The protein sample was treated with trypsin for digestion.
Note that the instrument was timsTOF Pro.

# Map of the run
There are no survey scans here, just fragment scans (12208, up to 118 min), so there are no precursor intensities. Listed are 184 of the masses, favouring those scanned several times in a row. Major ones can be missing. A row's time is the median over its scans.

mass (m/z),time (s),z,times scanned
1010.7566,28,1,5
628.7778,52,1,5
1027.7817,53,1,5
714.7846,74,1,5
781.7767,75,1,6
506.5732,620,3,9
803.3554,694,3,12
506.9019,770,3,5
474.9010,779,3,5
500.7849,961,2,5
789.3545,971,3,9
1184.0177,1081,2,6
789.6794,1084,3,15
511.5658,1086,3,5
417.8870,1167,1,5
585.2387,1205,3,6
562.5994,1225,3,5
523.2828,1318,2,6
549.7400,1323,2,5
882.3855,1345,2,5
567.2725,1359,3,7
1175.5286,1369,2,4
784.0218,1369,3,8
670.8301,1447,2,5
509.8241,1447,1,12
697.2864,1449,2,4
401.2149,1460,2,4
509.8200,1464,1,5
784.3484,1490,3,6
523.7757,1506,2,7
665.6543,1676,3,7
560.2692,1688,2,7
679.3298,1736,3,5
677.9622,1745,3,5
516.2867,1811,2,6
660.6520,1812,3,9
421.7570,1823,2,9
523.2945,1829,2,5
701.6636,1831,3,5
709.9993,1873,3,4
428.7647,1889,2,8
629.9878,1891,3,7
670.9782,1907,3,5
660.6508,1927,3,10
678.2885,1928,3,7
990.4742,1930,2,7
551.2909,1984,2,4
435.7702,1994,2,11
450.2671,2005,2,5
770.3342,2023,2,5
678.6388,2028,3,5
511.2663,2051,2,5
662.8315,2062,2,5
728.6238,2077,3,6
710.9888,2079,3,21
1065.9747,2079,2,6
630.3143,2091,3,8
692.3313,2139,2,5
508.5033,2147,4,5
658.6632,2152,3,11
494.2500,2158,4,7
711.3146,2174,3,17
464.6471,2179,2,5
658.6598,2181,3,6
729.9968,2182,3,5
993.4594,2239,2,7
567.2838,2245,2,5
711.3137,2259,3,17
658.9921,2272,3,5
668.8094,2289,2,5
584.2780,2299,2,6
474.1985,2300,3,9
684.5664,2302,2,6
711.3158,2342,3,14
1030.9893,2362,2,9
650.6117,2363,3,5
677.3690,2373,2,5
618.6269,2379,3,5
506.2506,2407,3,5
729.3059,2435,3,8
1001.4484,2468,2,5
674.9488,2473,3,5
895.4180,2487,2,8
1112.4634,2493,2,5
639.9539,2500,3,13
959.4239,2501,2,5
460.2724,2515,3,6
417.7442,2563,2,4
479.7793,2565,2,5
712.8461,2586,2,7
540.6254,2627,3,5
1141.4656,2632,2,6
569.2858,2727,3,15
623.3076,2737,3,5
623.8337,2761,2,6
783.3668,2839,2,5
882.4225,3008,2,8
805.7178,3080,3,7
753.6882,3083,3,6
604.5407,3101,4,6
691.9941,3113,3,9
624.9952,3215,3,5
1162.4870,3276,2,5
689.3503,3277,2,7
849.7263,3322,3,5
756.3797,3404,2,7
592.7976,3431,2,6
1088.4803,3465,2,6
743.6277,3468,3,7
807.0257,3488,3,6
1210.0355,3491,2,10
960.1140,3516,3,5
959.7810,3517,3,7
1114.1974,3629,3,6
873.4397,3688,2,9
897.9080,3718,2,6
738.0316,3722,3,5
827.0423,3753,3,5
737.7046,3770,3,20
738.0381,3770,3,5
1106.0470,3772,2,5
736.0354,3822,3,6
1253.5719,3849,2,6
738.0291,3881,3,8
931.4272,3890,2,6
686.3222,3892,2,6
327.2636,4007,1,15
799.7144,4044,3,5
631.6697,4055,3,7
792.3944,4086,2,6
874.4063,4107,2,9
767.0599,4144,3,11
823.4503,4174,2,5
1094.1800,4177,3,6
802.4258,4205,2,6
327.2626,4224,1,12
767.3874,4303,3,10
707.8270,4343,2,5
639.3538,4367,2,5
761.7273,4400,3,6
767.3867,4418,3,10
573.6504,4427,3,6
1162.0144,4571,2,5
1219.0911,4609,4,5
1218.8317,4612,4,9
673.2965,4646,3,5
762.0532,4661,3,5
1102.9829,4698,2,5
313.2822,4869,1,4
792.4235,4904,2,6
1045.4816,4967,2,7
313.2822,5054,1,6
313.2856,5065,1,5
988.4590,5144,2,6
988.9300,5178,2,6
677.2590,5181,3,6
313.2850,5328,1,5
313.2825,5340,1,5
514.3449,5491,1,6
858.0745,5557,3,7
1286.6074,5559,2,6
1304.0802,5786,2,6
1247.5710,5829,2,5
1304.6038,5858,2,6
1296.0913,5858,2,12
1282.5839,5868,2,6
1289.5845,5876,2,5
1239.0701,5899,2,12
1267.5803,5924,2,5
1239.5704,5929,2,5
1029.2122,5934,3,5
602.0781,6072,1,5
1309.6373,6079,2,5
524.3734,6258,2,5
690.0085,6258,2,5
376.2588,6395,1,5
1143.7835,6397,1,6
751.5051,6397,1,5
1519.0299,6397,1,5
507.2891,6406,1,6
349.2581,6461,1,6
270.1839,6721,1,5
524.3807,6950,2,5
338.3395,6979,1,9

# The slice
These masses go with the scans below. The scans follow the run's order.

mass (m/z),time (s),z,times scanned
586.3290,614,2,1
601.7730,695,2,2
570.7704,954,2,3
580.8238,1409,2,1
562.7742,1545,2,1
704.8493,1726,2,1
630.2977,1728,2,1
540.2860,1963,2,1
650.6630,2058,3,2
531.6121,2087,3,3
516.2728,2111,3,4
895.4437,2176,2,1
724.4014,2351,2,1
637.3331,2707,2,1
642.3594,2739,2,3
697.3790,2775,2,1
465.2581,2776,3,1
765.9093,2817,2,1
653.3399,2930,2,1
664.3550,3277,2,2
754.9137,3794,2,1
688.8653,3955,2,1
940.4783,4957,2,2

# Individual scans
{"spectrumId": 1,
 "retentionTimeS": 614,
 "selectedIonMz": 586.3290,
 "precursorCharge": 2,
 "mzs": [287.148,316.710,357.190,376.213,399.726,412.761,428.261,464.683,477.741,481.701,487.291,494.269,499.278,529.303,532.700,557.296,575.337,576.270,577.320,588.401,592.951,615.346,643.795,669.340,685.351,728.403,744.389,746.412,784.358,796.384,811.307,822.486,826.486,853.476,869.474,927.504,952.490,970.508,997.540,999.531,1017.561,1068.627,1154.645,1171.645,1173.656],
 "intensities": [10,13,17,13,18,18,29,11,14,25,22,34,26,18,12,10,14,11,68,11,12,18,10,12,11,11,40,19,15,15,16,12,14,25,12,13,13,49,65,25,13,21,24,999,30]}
Assignment: ALSREQIAQR
Chance of being right: 95%
Fragment ions: 357.190 = y3-NH3, 399.726 = b7++, 428.261 = b4, 487.291 = y4, 494.269 = y8++, 499.278 = b9++, 529.303 = a5, 557.296 = b5, 577.320 = parent-H2O++, 615.346 = y5, 685.351 = b6, 744.389 = y6, 869.474 = b8, 970.508 = y8-NH3, 997.540 = b9, 1171.645 = parent

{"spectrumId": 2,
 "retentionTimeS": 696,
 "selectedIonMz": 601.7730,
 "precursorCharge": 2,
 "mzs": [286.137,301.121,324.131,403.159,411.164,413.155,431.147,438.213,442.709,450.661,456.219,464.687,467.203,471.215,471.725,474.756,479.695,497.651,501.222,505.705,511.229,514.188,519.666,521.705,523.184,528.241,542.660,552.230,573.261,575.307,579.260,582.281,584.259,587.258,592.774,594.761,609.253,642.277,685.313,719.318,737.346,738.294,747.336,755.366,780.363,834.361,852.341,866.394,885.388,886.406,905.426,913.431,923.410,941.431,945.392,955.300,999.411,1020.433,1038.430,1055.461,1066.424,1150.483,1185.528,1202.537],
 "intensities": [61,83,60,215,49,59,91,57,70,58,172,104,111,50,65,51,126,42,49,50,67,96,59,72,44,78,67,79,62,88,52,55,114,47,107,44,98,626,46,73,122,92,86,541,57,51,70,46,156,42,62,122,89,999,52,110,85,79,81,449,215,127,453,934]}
Assignment: FNGELGEHDGK
Chance of being right: 99%
Fragment ions: 324.131 = internal-GEH, 438.213 = y4-H2O, 442.709 = y8++, 456.219 = y4, 471.215 = y9++, 528.241 = y10++, 592.774 = parent-H2O++, 642.277 = y6, 737.346 = y7-H2O, 747.336 = b7, 755.366 = y7, 923.410 = y9-H2O, 941.431 = y9, 999.411 = b9, 1038.430 = b10-H2O, 1055.461 = y10, 1202.537 = parent

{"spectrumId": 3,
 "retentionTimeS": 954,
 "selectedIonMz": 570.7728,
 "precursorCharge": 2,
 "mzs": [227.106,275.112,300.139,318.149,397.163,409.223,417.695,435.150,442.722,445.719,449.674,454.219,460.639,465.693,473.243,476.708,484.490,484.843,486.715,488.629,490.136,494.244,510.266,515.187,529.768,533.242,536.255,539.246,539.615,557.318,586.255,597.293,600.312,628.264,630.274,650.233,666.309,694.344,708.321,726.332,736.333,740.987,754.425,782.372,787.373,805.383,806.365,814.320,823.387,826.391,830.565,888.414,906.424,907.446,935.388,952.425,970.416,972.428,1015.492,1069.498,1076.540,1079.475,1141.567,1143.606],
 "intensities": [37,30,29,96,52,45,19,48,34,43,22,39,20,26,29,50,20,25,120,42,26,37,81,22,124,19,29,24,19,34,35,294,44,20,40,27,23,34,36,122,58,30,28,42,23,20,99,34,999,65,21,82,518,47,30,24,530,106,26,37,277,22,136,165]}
Assignment: AVM(ox)PESTYAR
Chance of being right: 99%
Fragment ions: 300.139 = b3-H2O, 318.149 = b3, 409.223 = y3, 476.708 = y8-H2O++, 510.266 = y4, 597.293 = y5, 708.321 = y6-H2O, 726.332 = y6, 805.383 = y7-H2O, 806.365 = y7-NH3, 823.387 = y7, 906.424 = y8-CH4SO, 952.425 = y8-H2O, 970.416 = y8, 1069.498 = y9

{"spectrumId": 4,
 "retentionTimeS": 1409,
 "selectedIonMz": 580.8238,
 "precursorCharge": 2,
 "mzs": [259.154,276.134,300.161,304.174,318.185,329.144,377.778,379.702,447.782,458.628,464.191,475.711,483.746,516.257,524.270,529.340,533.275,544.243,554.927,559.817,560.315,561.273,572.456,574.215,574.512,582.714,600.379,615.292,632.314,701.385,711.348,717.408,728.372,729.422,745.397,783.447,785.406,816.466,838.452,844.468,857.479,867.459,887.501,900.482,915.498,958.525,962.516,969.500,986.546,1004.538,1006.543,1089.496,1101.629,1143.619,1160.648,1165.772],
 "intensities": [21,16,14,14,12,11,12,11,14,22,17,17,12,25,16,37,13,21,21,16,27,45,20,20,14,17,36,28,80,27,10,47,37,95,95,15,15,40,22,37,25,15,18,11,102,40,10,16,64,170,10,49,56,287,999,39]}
Assignment: RFQEAIVAAR
Chance of being right: 99%
Fragment ions: 300.161 = y3-NH3, 304.174 = b2, 329.144 = internal-QEA, 529.340 = y5, 544.243 = b4-NH3, 561.273 = b4, 600.379 = y6, 615.292 = b5-NH3, 632.314 = b5, 728.372 = b6-NH3, 729.422 = y7, 745.397 = b6, 816.466 = a7, 844.468 = b7, 857.479 = y8, 887.501 = a8, 915.498 = b8, 969.500 = b9-NH3, 986.546 = b9, 1004.538 = y9, 1160.648 = parent

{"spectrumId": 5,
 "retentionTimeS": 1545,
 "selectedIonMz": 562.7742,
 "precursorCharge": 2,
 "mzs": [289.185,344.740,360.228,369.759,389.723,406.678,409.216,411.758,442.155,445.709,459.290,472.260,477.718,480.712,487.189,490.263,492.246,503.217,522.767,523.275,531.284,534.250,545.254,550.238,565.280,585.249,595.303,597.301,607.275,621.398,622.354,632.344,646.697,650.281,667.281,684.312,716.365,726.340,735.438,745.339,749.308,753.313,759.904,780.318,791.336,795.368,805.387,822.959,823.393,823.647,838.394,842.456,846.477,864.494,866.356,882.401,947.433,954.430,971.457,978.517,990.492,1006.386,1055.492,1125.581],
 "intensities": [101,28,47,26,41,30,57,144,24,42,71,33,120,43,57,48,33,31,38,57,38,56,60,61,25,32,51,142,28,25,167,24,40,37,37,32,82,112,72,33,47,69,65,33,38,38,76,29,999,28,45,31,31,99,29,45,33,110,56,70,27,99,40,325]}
Relative to scan 3, this peptide measures about 16.00 Da lighter. Shared peaks include scan 3's y3, y5, y6 and y7. Shifted by that mass: that scan's y8 to 954.430.
Assignment: AVMPESTYAR
Chance of being right: 99%
Fragment ions: 409.216 = y3, 477.718 = y8++, 597.301 = y5, 726.340 = y6, 805.387 = y7-H2O, 823.393 = y7, 954.430 = y8

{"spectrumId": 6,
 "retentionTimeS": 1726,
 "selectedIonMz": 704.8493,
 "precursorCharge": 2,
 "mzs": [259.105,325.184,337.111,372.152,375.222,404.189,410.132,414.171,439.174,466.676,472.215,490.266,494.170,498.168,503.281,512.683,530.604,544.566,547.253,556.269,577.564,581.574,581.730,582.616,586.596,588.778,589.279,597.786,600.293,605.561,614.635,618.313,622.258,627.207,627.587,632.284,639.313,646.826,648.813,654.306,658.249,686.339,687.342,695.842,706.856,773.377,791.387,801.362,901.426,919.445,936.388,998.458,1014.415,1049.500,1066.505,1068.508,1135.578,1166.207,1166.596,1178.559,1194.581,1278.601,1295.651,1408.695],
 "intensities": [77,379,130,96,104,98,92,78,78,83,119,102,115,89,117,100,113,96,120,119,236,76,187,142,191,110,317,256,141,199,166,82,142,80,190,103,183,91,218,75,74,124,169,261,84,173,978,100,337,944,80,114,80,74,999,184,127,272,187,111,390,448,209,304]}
Assignment: ITQFQSNSGADLK
Chance of being right: 99%
Fragment ions: 259.105 = internal-NSG, 325.184 = b3-H2O, 375.222 = y3, 404.189 = internal-QFQ, 490.266 = b4, 503.281 = y5, 588.778 = y11-H2O++, 589.279 = y11-NH3++, 597.786 = y11++, 618.313 = b5, 639.313 = y12-H2O++, 686.339 = y7-H2O, 687.342 = b6-H2O, 695.842 = parent-H2O++, 773.377 = y8-H2O, 791.387 = y8, 901.426 = y9-H2O, 919.445 = y9, 1049.500 = y10-NH3, 1066.505 = y10, 1194.581 = y11, 1278.601 = y12-NH3, 1408.695 = parent

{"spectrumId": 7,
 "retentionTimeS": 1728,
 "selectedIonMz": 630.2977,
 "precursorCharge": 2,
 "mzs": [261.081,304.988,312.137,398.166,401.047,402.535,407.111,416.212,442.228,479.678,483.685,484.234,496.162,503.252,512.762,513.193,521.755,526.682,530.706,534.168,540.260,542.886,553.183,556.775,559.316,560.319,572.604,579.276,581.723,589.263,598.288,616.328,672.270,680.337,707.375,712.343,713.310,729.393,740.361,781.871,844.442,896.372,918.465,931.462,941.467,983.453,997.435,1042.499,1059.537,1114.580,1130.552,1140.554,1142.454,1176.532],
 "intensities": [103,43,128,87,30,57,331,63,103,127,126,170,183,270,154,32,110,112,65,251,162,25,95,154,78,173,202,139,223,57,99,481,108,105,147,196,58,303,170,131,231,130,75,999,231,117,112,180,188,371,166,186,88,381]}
Assignment: EAQSDILSPDGK
Chance of being right: 90%
Fragment ions: 398.166 = b4-H2O, 416.212 = y4, 503.252 = y5, 513.193 = b5-H2O, 521.755 = y10-NH3++, 556.775 = y11-H2O++, 616.328 = y6, 844.442 = y8, 931.462 = y9, 941.467 = b9, 1042.499 = y10-NH3, 1059.537 = y10, 1130.552 = y11

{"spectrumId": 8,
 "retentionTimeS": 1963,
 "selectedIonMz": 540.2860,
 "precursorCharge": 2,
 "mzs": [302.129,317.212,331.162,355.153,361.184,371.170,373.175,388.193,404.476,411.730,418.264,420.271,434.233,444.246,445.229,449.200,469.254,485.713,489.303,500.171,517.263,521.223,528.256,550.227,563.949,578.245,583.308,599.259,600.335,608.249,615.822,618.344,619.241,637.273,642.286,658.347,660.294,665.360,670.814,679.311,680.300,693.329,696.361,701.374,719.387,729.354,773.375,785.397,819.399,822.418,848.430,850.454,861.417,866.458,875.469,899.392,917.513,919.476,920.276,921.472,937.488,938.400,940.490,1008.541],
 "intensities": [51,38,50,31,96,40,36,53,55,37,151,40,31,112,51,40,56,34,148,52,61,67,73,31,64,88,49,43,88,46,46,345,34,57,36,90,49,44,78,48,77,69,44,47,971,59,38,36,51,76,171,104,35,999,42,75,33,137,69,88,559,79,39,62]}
Assignment: no peptide assigned

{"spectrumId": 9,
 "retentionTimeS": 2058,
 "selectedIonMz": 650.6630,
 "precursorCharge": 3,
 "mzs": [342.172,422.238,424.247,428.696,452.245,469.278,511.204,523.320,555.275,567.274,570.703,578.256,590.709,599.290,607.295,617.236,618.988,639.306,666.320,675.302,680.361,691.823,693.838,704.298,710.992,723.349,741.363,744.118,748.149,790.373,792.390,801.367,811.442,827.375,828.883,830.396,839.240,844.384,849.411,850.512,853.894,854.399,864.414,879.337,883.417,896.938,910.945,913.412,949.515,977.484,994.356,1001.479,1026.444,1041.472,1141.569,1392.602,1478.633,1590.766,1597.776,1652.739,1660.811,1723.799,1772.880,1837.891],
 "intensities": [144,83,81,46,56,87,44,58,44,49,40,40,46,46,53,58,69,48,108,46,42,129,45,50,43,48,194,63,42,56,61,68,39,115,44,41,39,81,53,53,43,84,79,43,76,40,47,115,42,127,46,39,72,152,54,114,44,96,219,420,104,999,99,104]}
Assignment: LLAGNVNQVQGN(deam)GRM(ox)YAK
Chance of being right: 90%
Fragment ions: 342.172 = internal-VNQ, 428.696 = y7++, 452.245 = b5-NH3, 469.278 = b5, 691.823 = y12++, 741.363 = y6, 792.390 = y7-CH4SO, 849.411 = y8-CH4SO, 853.894 = y16-NH3++, 854.399 = y16-NH3++ iso1, 913.412 = y8, 1041.472 = y9, 1652.739 = y15, 1723.799 = y16, 1772.880 = y17-CH4SO

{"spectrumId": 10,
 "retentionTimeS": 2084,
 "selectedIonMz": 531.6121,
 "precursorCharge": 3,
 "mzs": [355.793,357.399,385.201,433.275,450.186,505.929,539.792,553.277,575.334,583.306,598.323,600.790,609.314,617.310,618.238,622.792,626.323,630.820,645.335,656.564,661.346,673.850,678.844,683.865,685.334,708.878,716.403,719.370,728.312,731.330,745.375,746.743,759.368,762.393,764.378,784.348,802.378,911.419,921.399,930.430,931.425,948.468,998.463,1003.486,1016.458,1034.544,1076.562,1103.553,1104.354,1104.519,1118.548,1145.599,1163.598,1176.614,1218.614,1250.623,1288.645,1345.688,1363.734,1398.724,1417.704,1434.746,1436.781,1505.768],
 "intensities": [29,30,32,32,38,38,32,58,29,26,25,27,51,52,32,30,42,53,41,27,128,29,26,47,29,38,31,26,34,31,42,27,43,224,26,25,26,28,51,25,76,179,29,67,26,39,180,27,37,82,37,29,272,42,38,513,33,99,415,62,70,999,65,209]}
Assignment: not identified

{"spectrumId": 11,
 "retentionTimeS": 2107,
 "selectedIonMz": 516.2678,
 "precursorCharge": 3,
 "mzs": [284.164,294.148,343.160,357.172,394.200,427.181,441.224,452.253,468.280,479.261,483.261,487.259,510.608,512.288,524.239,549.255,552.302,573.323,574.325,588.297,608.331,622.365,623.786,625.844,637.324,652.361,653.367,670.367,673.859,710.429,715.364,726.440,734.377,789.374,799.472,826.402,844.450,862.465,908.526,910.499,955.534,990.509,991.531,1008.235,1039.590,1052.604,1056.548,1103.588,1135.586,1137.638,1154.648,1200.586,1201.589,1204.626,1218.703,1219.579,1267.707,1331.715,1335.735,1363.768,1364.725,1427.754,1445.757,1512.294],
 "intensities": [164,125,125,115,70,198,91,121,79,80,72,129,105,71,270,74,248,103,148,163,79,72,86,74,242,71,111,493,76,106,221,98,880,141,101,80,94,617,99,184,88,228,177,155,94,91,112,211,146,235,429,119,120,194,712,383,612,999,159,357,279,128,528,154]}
Assignment: TNLDLQKPLETM(ox)K
Chance of being right: 99%
Fragment ions: 294.148 = y2, 343.160 = internal-NLD, 427.181 = b4-NH3, 468.280 = internal-KPLE, 487.259 = y8-NH3++, 510.608 = parent-NH3+++, 512.288 = b9++, 524.239 = y4, 552.302 = y9++, 573.323 = y5-CH4SO, 637.324 = y5, 734.377 = y6, 844.450 = y7-H2O, 862.465 = y7, 910.499 = b8, 1135.586 = b10-NH3, 1331.715 = y11, 1427.754 = y12-H2O, 1445.757 = y12

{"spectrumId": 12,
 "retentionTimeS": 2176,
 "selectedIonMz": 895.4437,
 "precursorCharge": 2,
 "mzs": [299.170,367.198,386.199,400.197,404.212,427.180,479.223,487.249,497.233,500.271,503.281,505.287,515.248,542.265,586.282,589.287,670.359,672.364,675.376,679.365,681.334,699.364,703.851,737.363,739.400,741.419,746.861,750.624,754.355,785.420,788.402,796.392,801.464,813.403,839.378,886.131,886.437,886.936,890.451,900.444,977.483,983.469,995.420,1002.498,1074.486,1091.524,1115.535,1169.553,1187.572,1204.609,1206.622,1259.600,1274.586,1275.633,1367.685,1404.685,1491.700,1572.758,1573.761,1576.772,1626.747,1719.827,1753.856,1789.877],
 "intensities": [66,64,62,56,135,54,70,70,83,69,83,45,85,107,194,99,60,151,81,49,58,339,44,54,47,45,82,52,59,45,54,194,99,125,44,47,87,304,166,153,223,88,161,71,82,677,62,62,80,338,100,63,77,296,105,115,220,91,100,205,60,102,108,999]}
Assignment: AQVSEAINSTNATVADAK
Chance of being right: 99%
Fragment ions: 299.170 = b3, 386.199 = b4, 404.212 = y4, 487.249 = a5, 497.233 = b5-H2O, 503.281 = y5, 515.248 = b5, 586.282 = b6, 675.376 = y7, 699.364 = b7, 737.363 = y15-H2O++, 796.392 = b8-NH3, 813.403 = b8, 886.437 = parent-H2O++, 886.936 = parent-NH3++, 890.451 = y9, 900.444 = b9, 977.483 = y10, 983.469 = b10-H2O, 1074.486 = y11-NH3, 1091.524 = y11, 1115.535 = b11, 1169.553 = b12-NH3, 1187.572 = y12-NH3, 1204.609 = y12, 1275.633 = y13, 1404.685 = y14, 1491.700 = y15, 1572.758 = b16, 1573.761 = y16-NH3, 1626.747 = b17-NH3, 1789.877 = parent

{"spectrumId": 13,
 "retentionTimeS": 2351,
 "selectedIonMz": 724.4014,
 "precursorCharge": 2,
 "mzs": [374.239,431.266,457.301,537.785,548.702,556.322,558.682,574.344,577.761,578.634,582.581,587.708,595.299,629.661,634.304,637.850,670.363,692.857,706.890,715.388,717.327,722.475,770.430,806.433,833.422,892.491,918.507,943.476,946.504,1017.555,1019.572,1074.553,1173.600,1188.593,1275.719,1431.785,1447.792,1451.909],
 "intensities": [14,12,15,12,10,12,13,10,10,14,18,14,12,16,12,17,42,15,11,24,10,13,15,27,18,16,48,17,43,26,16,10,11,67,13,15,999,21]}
Assignment: RAASVANYLAGGGIK
Chance of being right: 99%
Fragment ions: 374.239 = y4, 431.266 = y5, 537.785 = b11++, 556.322 = b6, 637.850 = y14-NH3++, 670.363 = b7, 715.388 = parent-H2O++, 833.422 = b8, 892.491 = y9, 946.504 = b9, 1017.555 = b10, 1074.553 = b11, 1188.593 = b13, 1447.792 = parent

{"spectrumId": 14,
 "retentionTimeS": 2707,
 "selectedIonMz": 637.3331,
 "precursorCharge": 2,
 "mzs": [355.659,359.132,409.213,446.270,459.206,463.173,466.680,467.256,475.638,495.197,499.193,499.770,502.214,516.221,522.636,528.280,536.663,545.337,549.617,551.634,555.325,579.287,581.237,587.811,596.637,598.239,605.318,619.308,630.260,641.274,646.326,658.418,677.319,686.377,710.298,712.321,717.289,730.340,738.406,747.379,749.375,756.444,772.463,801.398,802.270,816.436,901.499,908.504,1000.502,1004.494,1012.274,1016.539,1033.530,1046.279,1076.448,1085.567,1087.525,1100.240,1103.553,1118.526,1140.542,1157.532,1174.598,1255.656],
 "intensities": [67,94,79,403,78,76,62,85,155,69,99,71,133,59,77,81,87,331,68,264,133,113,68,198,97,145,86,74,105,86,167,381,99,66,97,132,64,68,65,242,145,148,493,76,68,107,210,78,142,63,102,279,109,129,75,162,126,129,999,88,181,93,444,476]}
Assignment: VASDENLVSLAR
Chance of being right: 99%
Fragment ions: 446.270 = y4, 499.770 = y9-H2O++, 502.214 = b5, 545.337 = y5, 579.287 = y11-NH3++, 587.811 = y11++, 598.239 = b6-H2O, 658.418 = y6, 712.321 = b7-NH3, 772.463 = y7, 901.499 = y8, 1016.539 = y9, 1085.567 = y10-H2O, 1103.553 = y10, 1174.598 = y11

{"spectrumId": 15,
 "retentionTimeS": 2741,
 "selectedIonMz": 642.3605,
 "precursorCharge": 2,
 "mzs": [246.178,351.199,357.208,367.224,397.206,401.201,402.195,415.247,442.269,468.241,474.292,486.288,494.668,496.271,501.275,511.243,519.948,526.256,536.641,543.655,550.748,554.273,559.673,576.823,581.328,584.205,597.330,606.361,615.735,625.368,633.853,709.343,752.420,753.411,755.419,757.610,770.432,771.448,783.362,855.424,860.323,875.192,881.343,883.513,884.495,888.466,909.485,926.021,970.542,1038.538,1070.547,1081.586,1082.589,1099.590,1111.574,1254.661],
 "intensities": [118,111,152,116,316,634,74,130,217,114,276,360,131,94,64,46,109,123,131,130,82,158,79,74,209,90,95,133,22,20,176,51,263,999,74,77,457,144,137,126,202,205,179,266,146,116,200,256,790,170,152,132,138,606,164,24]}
Assignment: ALESIQPAVEVK
Chance of being right: 99%
Fragment ions: 246.178 = y2, 357.208 = y3-H2O, 397.206 = internal-PAVE, 401.201 = b4, 442.269 = y8++, 474.292 = y4, 496.271 = b5-H2O, 625.368 = y6-NH3, 633.853 = parent-NH3++, 752.420 = y7-H2O, 753.411 = y7-NH3, 770.432 = y7, 883.513 = y8, 909.485 = b9, 970.542 = y9, 1038.538 = b10, 1081.586 = y10-H2O, 1082.589 = y10-NH3, 1099.590 = y10

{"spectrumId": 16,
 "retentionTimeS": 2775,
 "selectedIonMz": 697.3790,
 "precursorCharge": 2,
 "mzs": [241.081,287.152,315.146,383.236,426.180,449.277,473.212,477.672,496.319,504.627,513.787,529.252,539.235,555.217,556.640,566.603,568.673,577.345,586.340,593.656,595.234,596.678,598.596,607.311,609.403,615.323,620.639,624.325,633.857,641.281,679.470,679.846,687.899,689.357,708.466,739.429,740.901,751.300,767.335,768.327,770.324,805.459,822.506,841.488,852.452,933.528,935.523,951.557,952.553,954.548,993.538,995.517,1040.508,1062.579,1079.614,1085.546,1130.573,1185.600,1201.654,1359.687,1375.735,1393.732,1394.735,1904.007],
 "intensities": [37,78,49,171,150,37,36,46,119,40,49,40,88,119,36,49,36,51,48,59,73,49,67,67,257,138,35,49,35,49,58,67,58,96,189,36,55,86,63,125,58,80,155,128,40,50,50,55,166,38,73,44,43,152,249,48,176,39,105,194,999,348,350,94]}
Assignment: QWQENVLIHVK
Chance of being right: 99%
Fragment ions: 287.152 = a2, 315.146 = b2, 383.236 = y3, 426.180 = b3-NH3, 496.319 = y4, 555.217 = b4-NH3, 609.403 = y5, 615.323 = b10-H2O++, 624.325 = b10++, 708.466 = y6, 767.335 = b6-H2O, 768.327 = b6-NH3, 822.506 = y7, 951.557 = y8, 1062.579 = y9-NH3, 1079.614 = y9, 1130.573 = b9-H2O

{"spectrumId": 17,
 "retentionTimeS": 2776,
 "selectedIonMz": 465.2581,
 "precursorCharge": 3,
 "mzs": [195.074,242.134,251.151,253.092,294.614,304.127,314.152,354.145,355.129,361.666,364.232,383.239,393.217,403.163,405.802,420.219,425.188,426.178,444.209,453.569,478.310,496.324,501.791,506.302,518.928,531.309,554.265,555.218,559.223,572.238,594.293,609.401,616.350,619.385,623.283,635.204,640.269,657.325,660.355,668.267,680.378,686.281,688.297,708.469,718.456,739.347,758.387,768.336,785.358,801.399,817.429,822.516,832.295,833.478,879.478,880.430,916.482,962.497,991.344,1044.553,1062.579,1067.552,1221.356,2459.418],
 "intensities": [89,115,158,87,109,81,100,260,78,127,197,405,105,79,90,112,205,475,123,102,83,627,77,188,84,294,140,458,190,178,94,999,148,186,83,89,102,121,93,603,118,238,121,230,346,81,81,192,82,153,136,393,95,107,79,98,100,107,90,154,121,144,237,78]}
Same neutral mass as scan 16, at another charge and at about the same time. Shared peaks include that scan's y3, y4, y5, y6 and y7.
Assignment: QWQENVLIHVK
Chance of being right: 99%
Fragment ions: 364.232 = internal-LIH, 383.239 = y3, 425.188 = b3-H2O, 426.178 = b3-NH3, 478.310 = y4-H2O, 496.324 = y4, 531.309 = y9-H2O++, 555.218 = b4-NH3, 572.238 = b4, 609.401 = y5, 668.267 = b5-H2O, 686.281 = b5, 708.469 = y6, 768.336 = b6-NH3, 785.358 = b6, 822.516 = y7, 880.430 = b7-H2O, 1062.579 = y9-NH3

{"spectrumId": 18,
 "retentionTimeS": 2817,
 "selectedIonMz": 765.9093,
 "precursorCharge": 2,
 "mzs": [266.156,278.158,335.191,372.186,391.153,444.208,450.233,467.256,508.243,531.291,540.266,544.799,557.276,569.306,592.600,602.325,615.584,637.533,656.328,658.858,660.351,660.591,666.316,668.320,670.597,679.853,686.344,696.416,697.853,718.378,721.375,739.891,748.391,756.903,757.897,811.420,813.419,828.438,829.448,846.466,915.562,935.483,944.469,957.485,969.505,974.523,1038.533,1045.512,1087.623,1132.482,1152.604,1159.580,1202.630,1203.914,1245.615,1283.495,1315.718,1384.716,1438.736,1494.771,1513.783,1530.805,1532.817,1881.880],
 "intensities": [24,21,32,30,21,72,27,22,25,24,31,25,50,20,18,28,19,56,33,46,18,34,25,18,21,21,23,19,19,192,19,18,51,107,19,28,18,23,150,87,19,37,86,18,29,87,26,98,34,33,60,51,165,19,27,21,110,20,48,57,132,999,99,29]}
Assignment: TNLDLQKPLETMK
Chance of being right: 99%
Fragment ions: 278.158 = y2, 444.208 = b4, 508.243 = y4, 540.266 = b5-NH3, 668.320 = b6-NH3, 718.378 = y6, 756.903 = parent-H2O++, 829.448 = y7-NH3, 846.466 = y7, 974.523 = y8, 1087.623 = y9, 1152.604 = b10, 1202.630 = y10, 1315.718 = y11, 1384.716 = b12, 1530.805 = parent

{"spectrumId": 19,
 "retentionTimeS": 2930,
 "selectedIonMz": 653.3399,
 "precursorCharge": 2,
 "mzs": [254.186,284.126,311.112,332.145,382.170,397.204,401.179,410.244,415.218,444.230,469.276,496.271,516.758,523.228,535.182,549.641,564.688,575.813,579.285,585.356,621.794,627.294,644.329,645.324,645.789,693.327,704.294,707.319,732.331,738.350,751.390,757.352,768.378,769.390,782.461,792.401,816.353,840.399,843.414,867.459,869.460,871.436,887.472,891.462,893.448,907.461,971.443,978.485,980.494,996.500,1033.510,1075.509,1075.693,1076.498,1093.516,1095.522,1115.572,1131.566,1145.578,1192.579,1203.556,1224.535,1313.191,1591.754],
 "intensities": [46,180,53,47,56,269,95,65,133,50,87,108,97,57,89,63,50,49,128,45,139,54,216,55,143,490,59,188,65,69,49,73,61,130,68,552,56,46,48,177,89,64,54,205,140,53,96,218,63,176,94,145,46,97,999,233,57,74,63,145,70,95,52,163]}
Assignment: LVDSVVNFQER
Chance of being right: 99%
Fragment ions: 397.204 = b4-H2O, 415.218 = b4, 496.271 = b5-H2O, 579.285 = y4, 644.329 = parent-H2O++, 693.327 = y5, 792.401 = y6, 891.462 = y7, 978.485 = y8, 1075.509 = y9-H2O, 1076.498 = y9-NH3, 1093.516 = y9, 1131.566 = b10, 1192.579 = y10

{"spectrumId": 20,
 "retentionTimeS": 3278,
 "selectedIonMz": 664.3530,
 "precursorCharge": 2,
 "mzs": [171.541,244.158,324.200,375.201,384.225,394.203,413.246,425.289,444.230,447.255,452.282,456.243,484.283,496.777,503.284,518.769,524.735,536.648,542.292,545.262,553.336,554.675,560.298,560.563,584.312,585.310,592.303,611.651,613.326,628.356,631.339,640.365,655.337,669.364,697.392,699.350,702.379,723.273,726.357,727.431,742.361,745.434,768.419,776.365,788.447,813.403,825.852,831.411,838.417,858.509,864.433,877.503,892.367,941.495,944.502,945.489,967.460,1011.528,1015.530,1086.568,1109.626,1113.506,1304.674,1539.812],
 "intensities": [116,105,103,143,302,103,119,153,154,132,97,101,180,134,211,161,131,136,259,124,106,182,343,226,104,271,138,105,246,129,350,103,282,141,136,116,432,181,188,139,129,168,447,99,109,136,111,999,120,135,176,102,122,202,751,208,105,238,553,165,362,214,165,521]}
Assignment: GALAAIEAAGGKVEA
Chance of being right: 99%
Fragment ions: 384.225 = b5, 496.777 = b12-H2O++, 503.284 = y5, 542.292 = y6-H2O, 560.298 = y6, 613.326 = y7-H2O, 631.339 = y7, 697.392 = b8, 702.379 = y8, 768.419 = b9, 813.403 = y9-H2O, 831.411 = y9, 944.502 = y10, 1015.530 = y11, 1086.568 = y12, 1109.626 = b13

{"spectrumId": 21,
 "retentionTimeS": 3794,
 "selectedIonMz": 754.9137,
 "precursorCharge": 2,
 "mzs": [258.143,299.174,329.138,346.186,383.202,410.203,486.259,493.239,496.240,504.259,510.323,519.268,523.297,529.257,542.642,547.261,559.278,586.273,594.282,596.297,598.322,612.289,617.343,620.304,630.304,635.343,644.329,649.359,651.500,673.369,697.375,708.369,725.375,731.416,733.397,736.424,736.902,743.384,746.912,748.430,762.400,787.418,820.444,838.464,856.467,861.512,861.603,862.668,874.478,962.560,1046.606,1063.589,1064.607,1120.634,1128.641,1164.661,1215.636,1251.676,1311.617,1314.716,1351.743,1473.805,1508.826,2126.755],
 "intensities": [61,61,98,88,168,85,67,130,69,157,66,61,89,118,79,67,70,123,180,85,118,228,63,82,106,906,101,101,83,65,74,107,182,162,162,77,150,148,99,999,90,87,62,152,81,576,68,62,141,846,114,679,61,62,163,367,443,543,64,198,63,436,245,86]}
Assignment: SAVSTTTILPSYIR
Chance of being right: 90%
Fragment ions: 258.143 = b3, 523.297 = y9-H2O++, 529.257 = b6-H2O, 547.261 = b6, 617.343 = y5-H2O, 630.304 = b7-H2O, 635.343 = y5, 743.384 = b8-H2O, 748.430 = y6, 856.467 = b9-H2O, 861.512 = y7, 874.478 = b9, 962.560 = y8, 1164.661 = y10, 1251.676 = y11, 1508.826 = parent

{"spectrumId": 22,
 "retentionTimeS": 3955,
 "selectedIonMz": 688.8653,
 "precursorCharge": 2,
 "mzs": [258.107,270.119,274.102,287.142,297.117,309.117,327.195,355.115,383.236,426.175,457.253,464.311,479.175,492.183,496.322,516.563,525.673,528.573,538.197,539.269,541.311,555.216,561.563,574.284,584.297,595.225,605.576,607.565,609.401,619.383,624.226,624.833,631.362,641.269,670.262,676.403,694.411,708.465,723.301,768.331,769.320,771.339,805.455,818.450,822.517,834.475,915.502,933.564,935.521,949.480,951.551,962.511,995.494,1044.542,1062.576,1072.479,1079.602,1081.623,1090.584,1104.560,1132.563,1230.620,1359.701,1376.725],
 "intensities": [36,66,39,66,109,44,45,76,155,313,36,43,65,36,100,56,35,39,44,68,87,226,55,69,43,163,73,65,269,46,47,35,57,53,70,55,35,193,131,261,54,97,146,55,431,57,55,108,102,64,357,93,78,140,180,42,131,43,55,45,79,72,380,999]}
Relative to scan 16, the neutral mass is about 17.03 Da lighter. Shared peaks include scan 16's y3, y4, y5, y6, y7, y8 and y9.
Assignment: (pyro)-QWQENVLIHVK
Chance of being right: 99%
Fragment ions: 270.119 = a2, 383.236 = y3, 426.175 = b3, 496.322 = y4, 538.197 = b4-NH3, 555.216 = b4, 609.401 = y5, 624.833 = y10-NH3++, 708.465 = y6, 768.331 = b6, 822.517 = y7, 933.564 = y8-H2O, 951.551 = y8, 1062.576 = y9-NH3, 1079.602 = y9, 1230.620 = b10, 1376.725 = parent

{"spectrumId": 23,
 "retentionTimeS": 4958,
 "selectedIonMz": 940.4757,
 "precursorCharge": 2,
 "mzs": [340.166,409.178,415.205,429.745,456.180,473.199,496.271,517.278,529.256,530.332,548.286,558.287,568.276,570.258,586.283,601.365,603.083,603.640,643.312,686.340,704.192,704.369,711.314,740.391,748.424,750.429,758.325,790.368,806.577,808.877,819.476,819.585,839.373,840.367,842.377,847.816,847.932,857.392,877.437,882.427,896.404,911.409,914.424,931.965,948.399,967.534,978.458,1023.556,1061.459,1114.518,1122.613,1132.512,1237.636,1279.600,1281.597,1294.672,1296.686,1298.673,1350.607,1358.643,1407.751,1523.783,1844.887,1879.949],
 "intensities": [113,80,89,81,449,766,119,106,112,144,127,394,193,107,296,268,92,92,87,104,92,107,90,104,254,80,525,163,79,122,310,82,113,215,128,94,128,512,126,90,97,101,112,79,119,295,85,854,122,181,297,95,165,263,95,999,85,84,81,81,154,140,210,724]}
Assignment: NATADIGDVGFAFANVAVK
Chance of being right: 99%
Fragment ions: 340.166 = b4-H2O, 456.180 = b5-NH3, 473.199 = b5, 530.332 = y5, 558.287 = a6, 568.276 = b6-H2O, 586.283 = b6, 601.365 = y6, 643.312 = b7, 704.369 = y14++, 748.424 = y7, 758.325 = b8, 819.476 = y8, 839.373 = b9-H2O, 840.367 = b9-NH3, 847.932 = y17++, 857.392 = b9, 896.404 = b10-H2O, 914.424 = b10, 931.965 = parent-NH3++, 1023.556 = y10, 1114.518 = b12-H2O, 1122.613 = y11, 1132.512 = b12, 1237.636 = y12, 1279.600 = b13, 1294.672 = y13, 1350.607 = b14, 1407.751 = y14, 1879.949 = parent

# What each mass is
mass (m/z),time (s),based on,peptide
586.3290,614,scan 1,ALSREQIAQR
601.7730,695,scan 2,FNGELGEHDGK
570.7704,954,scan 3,AVM(ox)PESTYAR
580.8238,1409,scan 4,RFQEAIVAAR
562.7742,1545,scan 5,AVMPESTYAR
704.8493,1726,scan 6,ITQFQSNSGADLK
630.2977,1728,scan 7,EAQSDILSPDGK
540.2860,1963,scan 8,unassigned
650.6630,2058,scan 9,LLAGNVNQVQGN(deam)GRM(ox)YAK
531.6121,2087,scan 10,unassigned
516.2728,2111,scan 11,TNLDLQKPLETM(ox)K
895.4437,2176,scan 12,AQVSEAINSTNATVADAK
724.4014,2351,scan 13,RAASVANYLAGGGIK
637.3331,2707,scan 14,VASDENLVSLAR
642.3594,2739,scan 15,ALESIQPAVEVK
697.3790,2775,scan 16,QWQENVLIHVK
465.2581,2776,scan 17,QWQENVLIHVK
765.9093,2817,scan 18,TNLDLQKPLETMK
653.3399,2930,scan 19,LVDSVVNFQER
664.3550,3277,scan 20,GALAAIEAAGGKVEA
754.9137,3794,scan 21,SAVSTTTILPSYIR
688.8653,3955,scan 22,(pyro)-QWQENVLIHVK
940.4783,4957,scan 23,NATADIGDVGFAFANVAVK